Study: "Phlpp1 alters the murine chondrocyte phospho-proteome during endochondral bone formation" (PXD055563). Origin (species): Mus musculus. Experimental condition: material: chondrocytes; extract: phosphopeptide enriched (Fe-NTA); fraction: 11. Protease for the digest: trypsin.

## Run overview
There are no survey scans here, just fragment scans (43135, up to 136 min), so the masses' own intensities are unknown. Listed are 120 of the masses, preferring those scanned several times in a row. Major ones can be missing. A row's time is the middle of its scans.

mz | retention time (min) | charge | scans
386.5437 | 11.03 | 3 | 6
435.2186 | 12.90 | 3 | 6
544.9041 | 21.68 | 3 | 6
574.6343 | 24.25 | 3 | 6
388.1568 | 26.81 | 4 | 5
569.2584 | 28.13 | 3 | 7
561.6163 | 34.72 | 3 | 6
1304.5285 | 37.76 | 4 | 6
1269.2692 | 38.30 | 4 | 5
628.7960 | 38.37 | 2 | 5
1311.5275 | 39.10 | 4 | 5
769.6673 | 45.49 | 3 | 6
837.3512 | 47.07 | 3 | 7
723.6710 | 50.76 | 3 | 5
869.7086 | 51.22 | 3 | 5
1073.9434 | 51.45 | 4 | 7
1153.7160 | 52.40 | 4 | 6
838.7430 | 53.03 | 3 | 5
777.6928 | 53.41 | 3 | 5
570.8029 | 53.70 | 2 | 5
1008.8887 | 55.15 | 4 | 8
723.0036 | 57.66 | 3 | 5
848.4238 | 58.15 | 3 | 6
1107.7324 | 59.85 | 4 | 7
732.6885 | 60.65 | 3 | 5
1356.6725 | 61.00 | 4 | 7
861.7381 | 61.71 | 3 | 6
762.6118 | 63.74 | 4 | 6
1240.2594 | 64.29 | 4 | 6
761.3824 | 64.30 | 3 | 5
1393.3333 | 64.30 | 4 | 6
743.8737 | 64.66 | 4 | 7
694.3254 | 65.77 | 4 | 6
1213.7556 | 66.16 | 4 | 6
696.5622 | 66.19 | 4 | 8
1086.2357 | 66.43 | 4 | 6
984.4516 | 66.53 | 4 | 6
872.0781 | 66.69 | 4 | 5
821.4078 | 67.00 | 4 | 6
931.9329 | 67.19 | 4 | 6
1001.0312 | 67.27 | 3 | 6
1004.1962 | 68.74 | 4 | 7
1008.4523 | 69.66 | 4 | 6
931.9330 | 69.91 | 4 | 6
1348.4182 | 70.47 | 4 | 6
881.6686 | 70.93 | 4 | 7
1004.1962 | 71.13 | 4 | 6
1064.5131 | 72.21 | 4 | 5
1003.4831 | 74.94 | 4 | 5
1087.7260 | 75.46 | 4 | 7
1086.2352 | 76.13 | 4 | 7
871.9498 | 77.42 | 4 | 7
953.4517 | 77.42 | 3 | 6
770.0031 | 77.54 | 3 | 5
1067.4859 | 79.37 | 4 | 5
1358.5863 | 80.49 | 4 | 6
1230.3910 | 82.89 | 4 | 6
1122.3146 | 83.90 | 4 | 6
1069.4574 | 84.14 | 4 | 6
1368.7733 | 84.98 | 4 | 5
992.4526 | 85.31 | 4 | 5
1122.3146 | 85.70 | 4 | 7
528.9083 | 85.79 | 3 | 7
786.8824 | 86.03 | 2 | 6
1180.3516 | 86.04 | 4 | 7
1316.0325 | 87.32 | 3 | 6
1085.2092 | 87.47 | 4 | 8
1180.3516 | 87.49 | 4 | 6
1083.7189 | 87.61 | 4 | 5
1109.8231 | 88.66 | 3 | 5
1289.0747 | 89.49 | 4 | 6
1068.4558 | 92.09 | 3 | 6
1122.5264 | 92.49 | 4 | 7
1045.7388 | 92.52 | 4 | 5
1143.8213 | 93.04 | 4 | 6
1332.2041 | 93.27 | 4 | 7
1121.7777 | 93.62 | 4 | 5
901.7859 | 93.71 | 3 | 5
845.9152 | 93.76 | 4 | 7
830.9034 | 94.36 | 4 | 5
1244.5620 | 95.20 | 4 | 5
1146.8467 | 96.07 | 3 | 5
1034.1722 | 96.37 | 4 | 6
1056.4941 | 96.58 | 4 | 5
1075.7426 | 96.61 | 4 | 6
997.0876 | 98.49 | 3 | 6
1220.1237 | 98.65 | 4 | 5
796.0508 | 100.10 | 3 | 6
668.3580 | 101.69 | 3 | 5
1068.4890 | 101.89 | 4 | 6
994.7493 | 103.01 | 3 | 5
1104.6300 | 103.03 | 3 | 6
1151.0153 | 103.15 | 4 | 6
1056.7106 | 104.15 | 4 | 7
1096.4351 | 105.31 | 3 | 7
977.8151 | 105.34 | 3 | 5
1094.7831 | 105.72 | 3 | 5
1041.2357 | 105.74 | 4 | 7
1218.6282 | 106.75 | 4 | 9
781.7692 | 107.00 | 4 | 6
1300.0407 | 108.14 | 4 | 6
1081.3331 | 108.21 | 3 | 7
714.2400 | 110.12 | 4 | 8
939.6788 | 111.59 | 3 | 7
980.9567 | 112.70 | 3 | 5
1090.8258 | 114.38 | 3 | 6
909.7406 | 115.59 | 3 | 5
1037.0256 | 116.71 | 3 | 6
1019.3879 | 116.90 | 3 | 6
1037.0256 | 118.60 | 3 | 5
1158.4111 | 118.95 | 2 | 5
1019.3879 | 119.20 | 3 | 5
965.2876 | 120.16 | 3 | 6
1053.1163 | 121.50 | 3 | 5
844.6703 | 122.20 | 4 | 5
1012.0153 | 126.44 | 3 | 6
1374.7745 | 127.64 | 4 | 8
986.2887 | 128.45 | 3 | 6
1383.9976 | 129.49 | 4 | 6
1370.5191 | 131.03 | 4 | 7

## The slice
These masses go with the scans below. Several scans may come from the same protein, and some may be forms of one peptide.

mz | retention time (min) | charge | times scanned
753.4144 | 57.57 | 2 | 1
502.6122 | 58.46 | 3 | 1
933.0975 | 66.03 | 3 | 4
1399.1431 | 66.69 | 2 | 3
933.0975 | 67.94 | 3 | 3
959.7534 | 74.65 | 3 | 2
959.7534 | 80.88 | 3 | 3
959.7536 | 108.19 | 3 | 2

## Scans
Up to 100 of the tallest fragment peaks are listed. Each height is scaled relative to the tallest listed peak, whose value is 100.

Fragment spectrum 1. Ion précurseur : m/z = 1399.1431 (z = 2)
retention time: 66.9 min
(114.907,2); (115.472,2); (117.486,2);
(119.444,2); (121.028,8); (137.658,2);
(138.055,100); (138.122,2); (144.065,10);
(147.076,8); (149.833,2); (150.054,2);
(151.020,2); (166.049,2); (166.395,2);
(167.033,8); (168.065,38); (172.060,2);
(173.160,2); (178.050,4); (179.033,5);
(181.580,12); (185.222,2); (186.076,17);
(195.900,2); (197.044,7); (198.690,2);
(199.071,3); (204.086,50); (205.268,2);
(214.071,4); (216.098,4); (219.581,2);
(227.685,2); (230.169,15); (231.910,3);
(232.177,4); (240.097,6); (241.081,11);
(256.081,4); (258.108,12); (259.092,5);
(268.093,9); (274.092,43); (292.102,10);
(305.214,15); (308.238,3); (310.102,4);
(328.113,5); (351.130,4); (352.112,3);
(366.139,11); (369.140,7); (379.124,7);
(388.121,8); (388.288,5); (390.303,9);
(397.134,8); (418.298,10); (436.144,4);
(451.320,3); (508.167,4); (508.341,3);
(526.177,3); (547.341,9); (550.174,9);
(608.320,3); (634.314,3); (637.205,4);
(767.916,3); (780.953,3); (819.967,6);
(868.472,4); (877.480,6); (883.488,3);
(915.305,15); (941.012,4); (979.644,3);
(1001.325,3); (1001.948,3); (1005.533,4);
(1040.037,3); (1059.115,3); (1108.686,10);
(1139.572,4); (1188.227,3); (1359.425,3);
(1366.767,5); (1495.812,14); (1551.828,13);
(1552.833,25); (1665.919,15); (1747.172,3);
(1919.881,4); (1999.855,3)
Candidates:
  [TMTpro]-LEK[TMTpro]EEEEGISQES[Phospho]SEEEQ | 80%
  [TMTpro]-LEK[TMTpro]EEEEGISQESS[Phospho]EEEQ | 15%
Explained peaks, taking the likeliest candidate: 147.076 y1; 258.108 y2-H2O; 259.092 y2-NH3; 305.214 cleaved tag; 390.303 a1; 418.298 b1; 547.341 b2; 868.472 b10-NH3^2+; 941.012 b11^2+; 979.644 b3; 1005.533 b12^2+; 1040.037 b13-H3PO4^2+; 1108.686 b4; 1366.767 b6; 1495.812 b7; 1552.833 b8; 1665.919 b9

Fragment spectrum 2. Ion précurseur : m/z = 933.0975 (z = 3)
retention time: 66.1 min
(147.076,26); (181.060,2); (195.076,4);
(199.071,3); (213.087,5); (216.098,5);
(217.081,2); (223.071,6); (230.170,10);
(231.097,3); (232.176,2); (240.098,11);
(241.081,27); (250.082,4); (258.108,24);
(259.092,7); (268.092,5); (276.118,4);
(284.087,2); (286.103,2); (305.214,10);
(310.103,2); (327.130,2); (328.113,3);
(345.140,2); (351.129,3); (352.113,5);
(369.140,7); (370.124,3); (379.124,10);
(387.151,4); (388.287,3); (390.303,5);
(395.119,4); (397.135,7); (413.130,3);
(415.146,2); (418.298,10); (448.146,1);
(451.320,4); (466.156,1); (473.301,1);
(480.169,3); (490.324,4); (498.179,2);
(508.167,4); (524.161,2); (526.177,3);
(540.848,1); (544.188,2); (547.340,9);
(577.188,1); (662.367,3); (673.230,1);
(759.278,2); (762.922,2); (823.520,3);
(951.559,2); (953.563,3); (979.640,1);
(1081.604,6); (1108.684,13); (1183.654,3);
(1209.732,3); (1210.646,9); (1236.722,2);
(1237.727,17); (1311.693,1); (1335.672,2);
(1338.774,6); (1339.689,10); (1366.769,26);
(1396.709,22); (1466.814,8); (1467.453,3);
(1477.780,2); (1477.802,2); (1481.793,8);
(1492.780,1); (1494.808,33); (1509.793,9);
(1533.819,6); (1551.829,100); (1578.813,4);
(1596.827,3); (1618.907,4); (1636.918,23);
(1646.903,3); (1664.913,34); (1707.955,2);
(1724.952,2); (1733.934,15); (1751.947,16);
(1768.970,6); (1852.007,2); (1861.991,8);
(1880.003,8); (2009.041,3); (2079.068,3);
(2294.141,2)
Candidates:
  [TMTpro]-LEK[TMTpro]EEEEGISQES[Phospho]SEEEQ | 40%
  [TMTpro]-LEK[TMTpro]EEEEGIS[Phospho]QESSEEEQ | 35%
  [TMTpro]-LEK[TMTpro]EEEEGISQESS[Phospho]EEEQ | 25%
Explained peaks, taking the likeliest candidate: 147.076 y1; 258.108 y2-H2O; 259.092 y2-NH3; 276.118 y2; 305.214 cleaved tag; 327.130 int. SQE-H2O; 345.140 int. SQE; 387.151 y3-H2O; 390.303 a1; 418.298 b1; 490.324 b3^2+; 547.340 b2; 979.640 b3; 1108.684 b4; 1209.732 a5; 1237.727 b5; 1338.774 a6; 1366.769 b6; 1477.802 b7-H2O; 2079.068 b13-H3PO4

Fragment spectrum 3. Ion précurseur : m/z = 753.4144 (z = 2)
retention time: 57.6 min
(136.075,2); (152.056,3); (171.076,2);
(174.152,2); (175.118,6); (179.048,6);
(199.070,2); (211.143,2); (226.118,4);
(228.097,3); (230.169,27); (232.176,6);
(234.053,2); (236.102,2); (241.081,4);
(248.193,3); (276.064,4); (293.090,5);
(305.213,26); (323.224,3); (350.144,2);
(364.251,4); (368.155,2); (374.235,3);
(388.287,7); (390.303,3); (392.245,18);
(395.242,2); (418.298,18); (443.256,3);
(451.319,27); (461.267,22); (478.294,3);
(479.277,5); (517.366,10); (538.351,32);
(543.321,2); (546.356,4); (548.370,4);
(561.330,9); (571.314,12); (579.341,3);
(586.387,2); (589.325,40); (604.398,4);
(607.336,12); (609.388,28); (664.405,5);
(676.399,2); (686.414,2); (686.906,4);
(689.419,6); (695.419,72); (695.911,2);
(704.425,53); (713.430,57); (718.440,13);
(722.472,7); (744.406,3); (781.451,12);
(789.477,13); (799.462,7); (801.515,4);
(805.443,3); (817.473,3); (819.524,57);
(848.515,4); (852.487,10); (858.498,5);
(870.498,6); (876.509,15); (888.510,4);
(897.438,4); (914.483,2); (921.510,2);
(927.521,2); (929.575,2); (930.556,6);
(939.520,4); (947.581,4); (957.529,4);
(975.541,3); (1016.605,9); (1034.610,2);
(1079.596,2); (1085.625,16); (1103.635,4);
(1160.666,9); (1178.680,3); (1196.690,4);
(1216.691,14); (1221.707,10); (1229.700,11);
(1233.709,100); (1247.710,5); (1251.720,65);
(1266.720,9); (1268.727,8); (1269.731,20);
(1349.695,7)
Candidates:
  [TMTpro]-SS[Phospho]QPLASK[TMTpro] | 95%
Explained peaks: 305.213 cleaved tag; 364.251 a1; 392.245 b1; 451.319 y1; 461.267 b2-H3PO4; 538.351 y2; 589.325 b3-H3PO4; 609.388 y3; 704.425 prec-H3PO4^2+; 722.472 y4; 744.406 prec-H2O^2+; 799.462 b5-H3PO4; 801.515 y5-H2O; 819.524 y5; 870.498 b6-H3PO4; 897.438 b5; 929.575 y6-H2O; 930.556 y6-NH3; 947.581 y6; 957.529 b7-H3PO4; 1016.605 y7-H3PO4

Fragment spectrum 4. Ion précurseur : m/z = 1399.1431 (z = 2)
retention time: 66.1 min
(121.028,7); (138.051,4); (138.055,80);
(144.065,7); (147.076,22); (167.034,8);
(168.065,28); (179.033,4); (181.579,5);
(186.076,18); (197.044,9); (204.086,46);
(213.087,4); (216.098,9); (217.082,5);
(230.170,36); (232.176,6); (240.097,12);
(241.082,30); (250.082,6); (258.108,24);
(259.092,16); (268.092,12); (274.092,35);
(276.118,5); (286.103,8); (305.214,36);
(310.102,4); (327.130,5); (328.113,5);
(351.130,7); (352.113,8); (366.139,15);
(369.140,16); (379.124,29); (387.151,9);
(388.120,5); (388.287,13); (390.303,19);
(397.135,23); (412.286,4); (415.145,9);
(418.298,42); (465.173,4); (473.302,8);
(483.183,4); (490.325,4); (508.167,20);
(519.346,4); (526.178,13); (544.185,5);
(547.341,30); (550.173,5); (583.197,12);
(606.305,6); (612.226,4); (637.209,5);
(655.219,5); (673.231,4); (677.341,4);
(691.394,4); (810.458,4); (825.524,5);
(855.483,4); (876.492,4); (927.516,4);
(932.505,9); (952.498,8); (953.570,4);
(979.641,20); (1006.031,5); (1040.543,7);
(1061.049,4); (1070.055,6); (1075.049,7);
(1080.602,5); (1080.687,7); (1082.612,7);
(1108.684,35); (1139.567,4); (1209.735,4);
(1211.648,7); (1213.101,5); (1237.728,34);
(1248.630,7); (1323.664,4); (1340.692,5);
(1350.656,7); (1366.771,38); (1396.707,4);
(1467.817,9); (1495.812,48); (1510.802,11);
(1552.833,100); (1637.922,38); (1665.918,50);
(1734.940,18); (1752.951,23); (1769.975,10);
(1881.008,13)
Candidates:
  [TMTpro]-LEK[TMTpro]EEEEGISQES[Phospho]SEEEQ | 65%
  [TMTpro]-LEK[TMTpro]EEEEGISQESS[Phospho]EEEQ | 35%
Explained peaks, taking the likeliest candidate: 147.076 y1; 258.108 y2-H2O; 259.092 y2-NH3; 276.118 y2; 305.214 cleaved tag; 387.151 y3-H2O; 390.303 a1; 418.298 b1; 519.346 a2; 547.341 b2; 691.394 int. EK[TMTpro]E; 979.641 b3; 1080.687 a4; 1108.684 b4; 1209.735 a5; 1237.728 b5; 1366.771 b6; 1467.817 a7; 1495.812 b7; 1552.833 b8; 1637.922 a9; 1665.918 b9; 1734.940 b10-H2O; 1752.951 b10; 1881.008 b11

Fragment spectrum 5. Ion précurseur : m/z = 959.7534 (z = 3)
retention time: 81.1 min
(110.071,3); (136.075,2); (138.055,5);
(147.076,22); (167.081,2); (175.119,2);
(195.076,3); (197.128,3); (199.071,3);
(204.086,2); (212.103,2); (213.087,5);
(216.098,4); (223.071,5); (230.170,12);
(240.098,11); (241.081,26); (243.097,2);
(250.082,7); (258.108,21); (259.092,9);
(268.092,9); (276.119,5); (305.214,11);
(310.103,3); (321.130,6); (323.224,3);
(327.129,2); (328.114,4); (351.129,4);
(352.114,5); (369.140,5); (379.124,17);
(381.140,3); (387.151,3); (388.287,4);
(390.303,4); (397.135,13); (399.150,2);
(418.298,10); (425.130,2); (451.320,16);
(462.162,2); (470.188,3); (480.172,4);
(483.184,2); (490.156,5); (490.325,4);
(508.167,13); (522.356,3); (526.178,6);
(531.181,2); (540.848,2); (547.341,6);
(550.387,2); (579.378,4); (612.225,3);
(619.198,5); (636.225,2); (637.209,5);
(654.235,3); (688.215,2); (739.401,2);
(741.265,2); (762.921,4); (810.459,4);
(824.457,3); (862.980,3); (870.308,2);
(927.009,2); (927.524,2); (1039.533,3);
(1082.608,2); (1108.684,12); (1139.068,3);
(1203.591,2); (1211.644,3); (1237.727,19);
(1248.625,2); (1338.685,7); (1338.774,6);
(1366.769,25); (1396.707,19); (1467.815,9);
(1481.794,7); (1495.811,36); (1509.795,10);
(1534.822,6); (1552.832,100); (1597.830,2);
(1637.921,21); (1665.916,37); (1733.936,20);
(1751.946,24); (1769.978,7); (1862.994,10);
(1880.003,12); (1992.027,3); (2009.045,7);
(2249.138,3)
Candidates:
  [TMTpro]-LEK[TMTpro]EEEEGIS[Phospho]QES[Phospho]SEEEQ | 35%
  [TMTpro]-LEK[TMTpro]EEEEGISQES[Phospho]S[Phospho]EEEQ | 35%
  [TMTpro]-LEK[TMTpro]EEEEGIS[Phospho]QESS[Phospho]EEEQ | 25%
Explained peaks, taking the likeliest candidate: 147.076 y1; 258.108 y2-H2O; 259.092 y2-NH3; 276.119 y2; 305.214 cleaved tag; 387.151 y3-H2O; 390.303 a1; 418.298 b1; 490.325 b3^2+; 547.341 b2; 739.401 b7-H2O^2+; 824.457 b9-H2O^2+; 1108.684 b4; 1237.727 b5; 1338.774 a6; 1366.769 b6; 1467.815 a7; 1495.811 b7; 1534.822 b8-H2O; 1552.832 b8; 1637.921 a9; 1665.916 b9; 1862.994 b11-H3PO4; 1992.027 b12-H3PO4

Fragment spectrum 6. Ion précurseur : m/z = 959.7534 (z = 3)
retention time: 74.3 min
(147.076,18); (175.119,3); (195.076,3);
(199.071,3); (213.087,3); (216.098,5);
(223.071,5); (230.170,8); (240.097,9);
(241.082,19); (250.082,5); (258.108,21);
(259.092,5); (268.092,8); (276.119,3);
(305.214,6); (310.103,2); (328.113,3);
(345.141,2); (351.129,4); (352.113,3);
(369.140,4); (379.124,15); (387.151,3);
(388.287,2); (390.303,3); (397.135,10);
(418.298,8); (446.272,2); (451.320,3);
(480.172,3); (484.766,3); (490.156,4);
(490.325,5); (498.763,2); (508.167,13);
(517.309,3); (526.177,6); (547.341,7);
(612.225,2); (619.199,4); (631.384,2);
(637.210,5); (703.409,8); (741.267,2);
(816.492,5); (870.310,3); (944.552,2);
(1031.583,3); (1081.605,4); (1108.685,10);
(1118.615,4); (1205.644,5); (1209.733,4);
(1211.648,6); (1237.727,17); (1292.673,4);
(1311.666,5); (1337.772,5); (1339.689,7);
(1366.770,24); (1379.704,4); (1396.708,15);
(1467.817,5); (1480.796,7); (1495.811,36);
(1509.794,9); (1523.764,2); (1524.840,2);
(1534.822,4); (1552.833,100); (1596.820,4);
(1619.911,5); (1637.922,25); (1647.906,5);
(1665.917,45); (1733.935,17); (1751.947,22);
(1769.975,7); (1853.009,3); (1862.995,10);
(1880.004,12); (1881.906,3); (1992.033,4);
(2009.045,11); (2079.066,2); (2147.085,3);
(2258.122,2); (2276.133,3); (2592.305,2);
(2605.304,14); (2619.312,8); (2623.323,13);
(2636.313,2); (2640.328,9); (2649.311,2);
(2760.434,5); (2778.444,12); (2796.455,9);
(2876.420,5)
Candidates:
  [TMTpro]-LEK[TMTpro]EEEEGIS[Phospho]QESS[Phospho]EEEQ | 50%
  [TMTpro]-LEK[TMTpro]EEEEGISQES[Phospho]S[Phospho]EEEQ | 30%
  [TMTpro]-LEK[TMTpro]EEEEGIS[Phospho]QES[Phospho]SEEEQ | 20%
Explained peaks, taking the likeliest candidate: 147.076 y1; 258.108 y2-H2O; 259.092 y2-NH3; 276.119 y2; 305.214 cleaved tag; 345.141 int. QES; 387.151 y3-H2O; 390.303 a1; 418.298 b1; 490.325 b3^2+; 547.341 b2; 1108.685 b4; 1209.733 a5; 1237.727 b5; 1366.770 b6; 1467.817 a7; 1495.811 b7; 1524.840 a8; 1534.822 b8-H2O; 1552.833 b8; 1637.922 a9; 1647.906 b9-H2O; 1665.917 b9; 1862.995 b11-H3PO4; 1992.033 b12-H3PO4; 2079.066 b13-H3PO4

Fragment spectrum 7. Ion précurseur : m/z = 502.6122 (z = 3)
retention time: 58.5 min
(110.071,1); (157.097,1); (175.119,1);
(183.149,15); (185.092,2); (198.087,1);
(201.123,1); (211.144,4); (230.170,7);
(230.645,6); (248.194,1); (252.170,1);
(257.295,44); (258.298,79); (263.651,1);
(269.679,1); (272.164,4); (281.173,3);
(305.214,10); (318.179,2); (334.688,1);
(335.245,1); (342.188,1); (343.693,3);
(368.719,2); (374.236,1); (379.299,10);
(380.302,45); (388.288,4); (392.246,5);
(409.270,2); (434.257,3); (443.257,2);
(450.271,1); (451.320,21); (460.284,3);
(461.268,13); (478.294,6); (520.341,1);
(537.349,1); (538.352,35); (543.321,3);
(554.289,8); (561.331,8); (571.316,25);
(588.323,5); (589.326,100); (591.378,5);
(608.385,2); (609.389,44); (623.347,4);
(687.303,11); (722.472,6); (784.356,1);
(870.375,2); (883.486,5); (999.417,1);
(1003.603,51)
Same neutral mass as scan 3, at another charge. Shared peaks include scan 3's b1, y1, y2, y3 and y4.
Candidates:
  [TMTpro]-SS[Phospho]QPLASK[TMTpro] | 98%
Explained peaks: 269.679 y2^2+; 305.214 cleaved tag; 392.246 b1; 451.320 y1; 461.268 b2-H3PO4; 520.341 y2-H2O; 538.352 y2; 589.326 b3-H3PO4; 591.378 y3-H2O; 609.389 y3; 687.303 b3; 722.472 y4; 784.356 b4

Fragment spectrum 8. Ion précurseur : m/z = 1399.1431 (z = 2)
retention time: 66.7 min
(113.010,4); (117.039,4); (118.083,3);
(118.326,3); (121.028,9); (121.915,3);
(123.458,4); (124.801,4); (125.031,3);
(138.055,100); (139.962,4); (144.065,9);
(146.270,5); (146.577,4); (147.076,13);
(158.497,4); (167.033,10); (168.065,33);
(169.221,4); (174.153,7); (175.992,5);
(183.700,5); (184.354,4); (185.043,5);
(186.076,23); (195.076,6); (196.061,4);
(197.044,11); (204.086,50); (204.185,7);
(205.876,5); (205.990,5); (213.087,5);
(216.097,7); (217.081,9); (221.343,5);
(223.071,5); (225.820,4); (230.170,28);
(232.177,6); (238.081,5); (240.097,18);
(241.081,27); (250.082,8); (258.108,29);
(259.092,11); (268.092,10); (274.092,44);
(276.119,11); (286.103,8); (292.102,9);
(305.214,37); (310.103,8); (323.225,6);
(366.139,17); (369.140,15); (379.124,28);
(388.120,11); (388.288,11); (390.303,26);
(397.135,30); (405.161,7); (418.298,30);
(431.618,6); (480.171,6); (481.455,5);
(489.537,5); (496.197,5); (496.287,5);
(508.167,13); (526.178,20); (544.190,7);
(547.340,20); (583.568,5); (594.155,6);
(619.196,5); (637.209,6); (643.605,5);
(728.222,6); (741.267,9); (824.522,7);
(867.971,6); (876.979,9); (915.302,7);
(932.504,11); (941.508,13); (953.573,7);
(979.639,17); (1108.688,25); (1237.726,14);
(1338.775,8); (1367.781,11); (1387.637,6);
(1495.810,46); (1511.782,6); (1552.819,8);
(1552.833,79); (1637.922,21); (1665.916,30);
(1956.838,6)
Candidates:
  [TMTpro]-LEK[TMTpro]EEEEGISQES[Phospho]SEEEQ | 35%
  [TMTpro]-LEK[TMTpro]EEEEGIS[Phospho]QESSEEEQ | 35%
  [TMTpro]-LEK[TMTpro]EEEEGISQESS[Phospho]EEEQ | 25%
Explained peaks, taking the likeliest candidate: 147.076 y1; 258.108 y2-H2O; 259.092 y2-NH3; 276.119 y2; 305.214 cleaved tag; 390.303 a1; 405.161 y3; 418.298 b1; 547.340 b2; 867.971 b10-H2O^2+; 876.979 b10^2+; 979.639 b3; 1108.688 b4; 1237.726 b5; 1495.810 b7; 1552.833 b8; 1637.922 a9; 1665.916 b9

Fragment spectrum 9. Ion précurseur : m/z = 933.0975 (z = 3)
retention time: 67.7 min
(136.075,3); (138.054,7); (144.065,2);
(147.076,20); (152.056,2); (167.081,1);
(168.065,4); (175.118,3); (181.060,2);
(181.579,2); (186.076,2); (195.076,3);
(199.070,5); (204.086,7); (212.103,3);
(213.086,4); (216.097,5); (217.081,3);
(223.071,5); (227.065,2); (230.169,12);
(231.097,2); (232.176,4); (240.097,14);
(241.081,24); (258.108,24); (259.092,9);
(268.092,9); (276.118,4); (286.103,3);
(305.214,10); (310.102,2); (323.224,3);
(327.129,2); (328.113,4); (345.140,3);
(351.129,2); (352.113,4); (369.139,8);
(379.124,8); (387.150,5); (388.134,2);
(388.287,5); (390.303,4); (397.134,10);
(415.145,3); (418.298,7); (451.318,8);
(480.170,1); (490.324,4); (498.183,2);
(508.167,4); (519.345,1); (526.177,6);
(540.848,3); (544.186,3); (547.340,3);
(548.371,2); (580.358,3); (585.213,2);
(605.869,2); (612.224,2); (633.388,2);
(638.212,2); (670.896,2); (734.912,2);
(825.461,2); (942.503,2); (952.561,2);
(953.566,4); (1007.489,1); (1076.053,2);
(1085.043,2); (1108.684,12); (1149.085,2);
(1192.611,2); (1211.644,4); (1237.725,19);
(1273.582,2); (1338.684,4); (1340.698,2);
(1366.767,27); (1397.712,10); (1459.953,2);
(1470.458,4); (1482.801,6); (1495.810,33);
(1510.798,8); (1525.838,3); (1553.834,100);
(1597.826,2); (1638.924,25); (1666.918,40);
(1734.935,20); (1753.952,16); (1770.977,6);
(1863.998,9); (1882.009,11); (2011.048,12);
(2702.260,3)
Candidates:
  [TMTpro]-LEK[TMTpro]EEEEGIS[Phospho]QESSEEEQ | 45%
  [TMTpro]-LEK[TMTpro]EEEEGISQES[Phospho]SEEEQ | 35%
  [TMTpro]-LEK[TMTpro]EEEEGISQESS[Phospho]EEEQ | 15%
Explained peaks, taking the likeliest candidate: 147.076 y1; 258.108 y2-H2O; 259.092 y2-NH3; 276.118 y2; 305.214 cleaved tag; 327.129 int. QES-H2O; 345.140 int. QES; 387.150 y3-H2O; 388.134 y3-NH3; 390.303 a1; 418.298 b1; 490.324 b3^2+; 519.345 a2; 547.340 b2; 1108.684 b4; 1237.725 b5; 1366.767 b6; 1495.810 b7; 1734.935 b10-H3PO4

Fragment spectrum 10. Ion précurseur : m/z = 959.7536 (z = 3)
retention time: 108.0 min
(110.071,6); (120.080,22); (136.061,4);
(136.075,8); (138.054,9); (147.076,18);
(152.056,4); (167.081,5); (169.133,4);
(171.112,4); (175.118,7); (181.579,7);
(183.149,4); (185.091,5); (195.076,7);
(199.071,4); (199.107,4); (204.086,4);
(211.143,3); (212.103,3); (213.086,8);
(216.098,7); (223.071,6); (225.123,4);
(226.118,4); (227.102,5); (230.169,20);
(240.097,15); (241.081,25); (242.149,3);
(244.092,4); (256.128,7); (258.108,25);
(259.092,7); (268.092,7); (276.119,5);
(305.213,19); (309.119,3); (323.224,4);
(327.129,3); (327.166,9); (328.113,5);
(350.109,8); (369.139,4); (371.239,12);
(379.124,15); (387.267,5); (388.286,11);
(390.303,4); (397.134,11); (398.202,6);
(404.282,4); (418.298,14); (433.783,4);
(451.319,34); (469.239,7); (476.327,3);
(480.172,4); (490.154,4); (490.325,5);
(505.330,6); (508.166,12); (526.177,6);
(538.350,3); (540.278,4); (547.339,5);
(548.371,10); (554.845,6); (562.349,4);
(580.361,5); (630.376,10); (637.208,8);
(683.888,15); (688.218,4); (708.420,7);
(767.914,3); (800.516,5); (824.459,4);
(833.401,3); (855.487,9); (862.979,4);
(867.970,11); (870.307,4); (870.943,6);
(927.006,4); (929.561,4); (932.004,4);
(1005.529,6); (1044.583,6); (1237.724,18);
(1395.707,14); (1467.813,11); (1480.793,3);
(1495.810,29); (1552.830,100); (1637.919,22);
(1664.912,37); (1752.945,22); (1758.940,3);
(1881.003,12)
Candidates:
  [TMTpro]-LEK[TMTpro]EEEEGISQES[Phospho]S[Phospho]EEEQ | 75%
  [TMTpro]-LEK[TMTpro]EEEEGIS[Phospho]QESS[Phospho]EEEQ | 10%
  [TMTpro]-LEK[TMTpro]EEEEGIS[Phospho]QES[Phospho]SEEEQ | 10%
Explained peaks, taking the likeliest candidate: 147.076 y1; 258.108 y2-H2O; 259.092 y2-NH3; 276.119 y2; 305.213 cleaved tag; 390.303 a1; 418.298 b1; 490.325 b3^2+; 547.339 b2; 554.845 b4^2+; 683.888 b6^2+; 767.914 b8-H2O^2+; 824.459 b9-H2O^2+; 867.970 b10-H2O^2+; 932.004 b11-H2O^2+; 1005.529 b12^2+; 1237.724 b5; 1467.813 a7; 1495.810 b7; 1552.830 b8; 1752.945 b10; 1881.003 b11

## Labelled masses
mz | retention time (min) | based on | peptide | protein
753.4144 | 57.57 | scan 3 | [TMTpro]-SS[Phospho]QPLASK[TMTpro] | Hmga1
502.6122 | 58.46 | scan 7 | [TMTpro]-SS[Phospho]QPLASK[TMTpro] | Hmga1
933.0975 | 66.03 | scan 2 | [TMTpro]-LEK[TMTpro]EEEEGISQES[Phospho]SEEEQ (site uncertain) | Hmga1
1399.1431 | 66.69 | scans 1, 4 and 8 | [TMTpro]-LEK[TMTpro]EEEEGISQES[Phospho]SEEEQ (site uncertain) | Hmga1
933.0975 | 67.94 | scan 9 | [TMTpro]-LEK[TMTpro]EEEEGIS[Phospho]QESSEEEQ (site uncertain) | Hmga1
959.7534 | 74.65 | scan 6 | [TMTpro]-LEK[TMTpro]EEEEGIS[Phospho]QESS[Phospho]EEEQ (site uncertain) | Hmga1
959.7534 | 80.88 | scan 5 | [TMTpro]-LEK[TMTpro]EEEEGIS[Phospho]QES[Phospho]SEEEQ (site uncertain) | Hmga1
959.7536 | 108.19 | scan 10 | [TMTpro]-LEK[TMTpro]EEEEGISQES[Phospho]S[Phospho]EEEQ (site uncertain) | Hmga1

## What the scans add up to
- Scans 1, 2, 3, 4, 5, 6, 7, 8, 9 and 10: 2 peptides of High mobility group protein HMG-I/HMG-Y (Hmga1, P17095). These scans cover residues 8-15 and 90-107 of its 107 residues.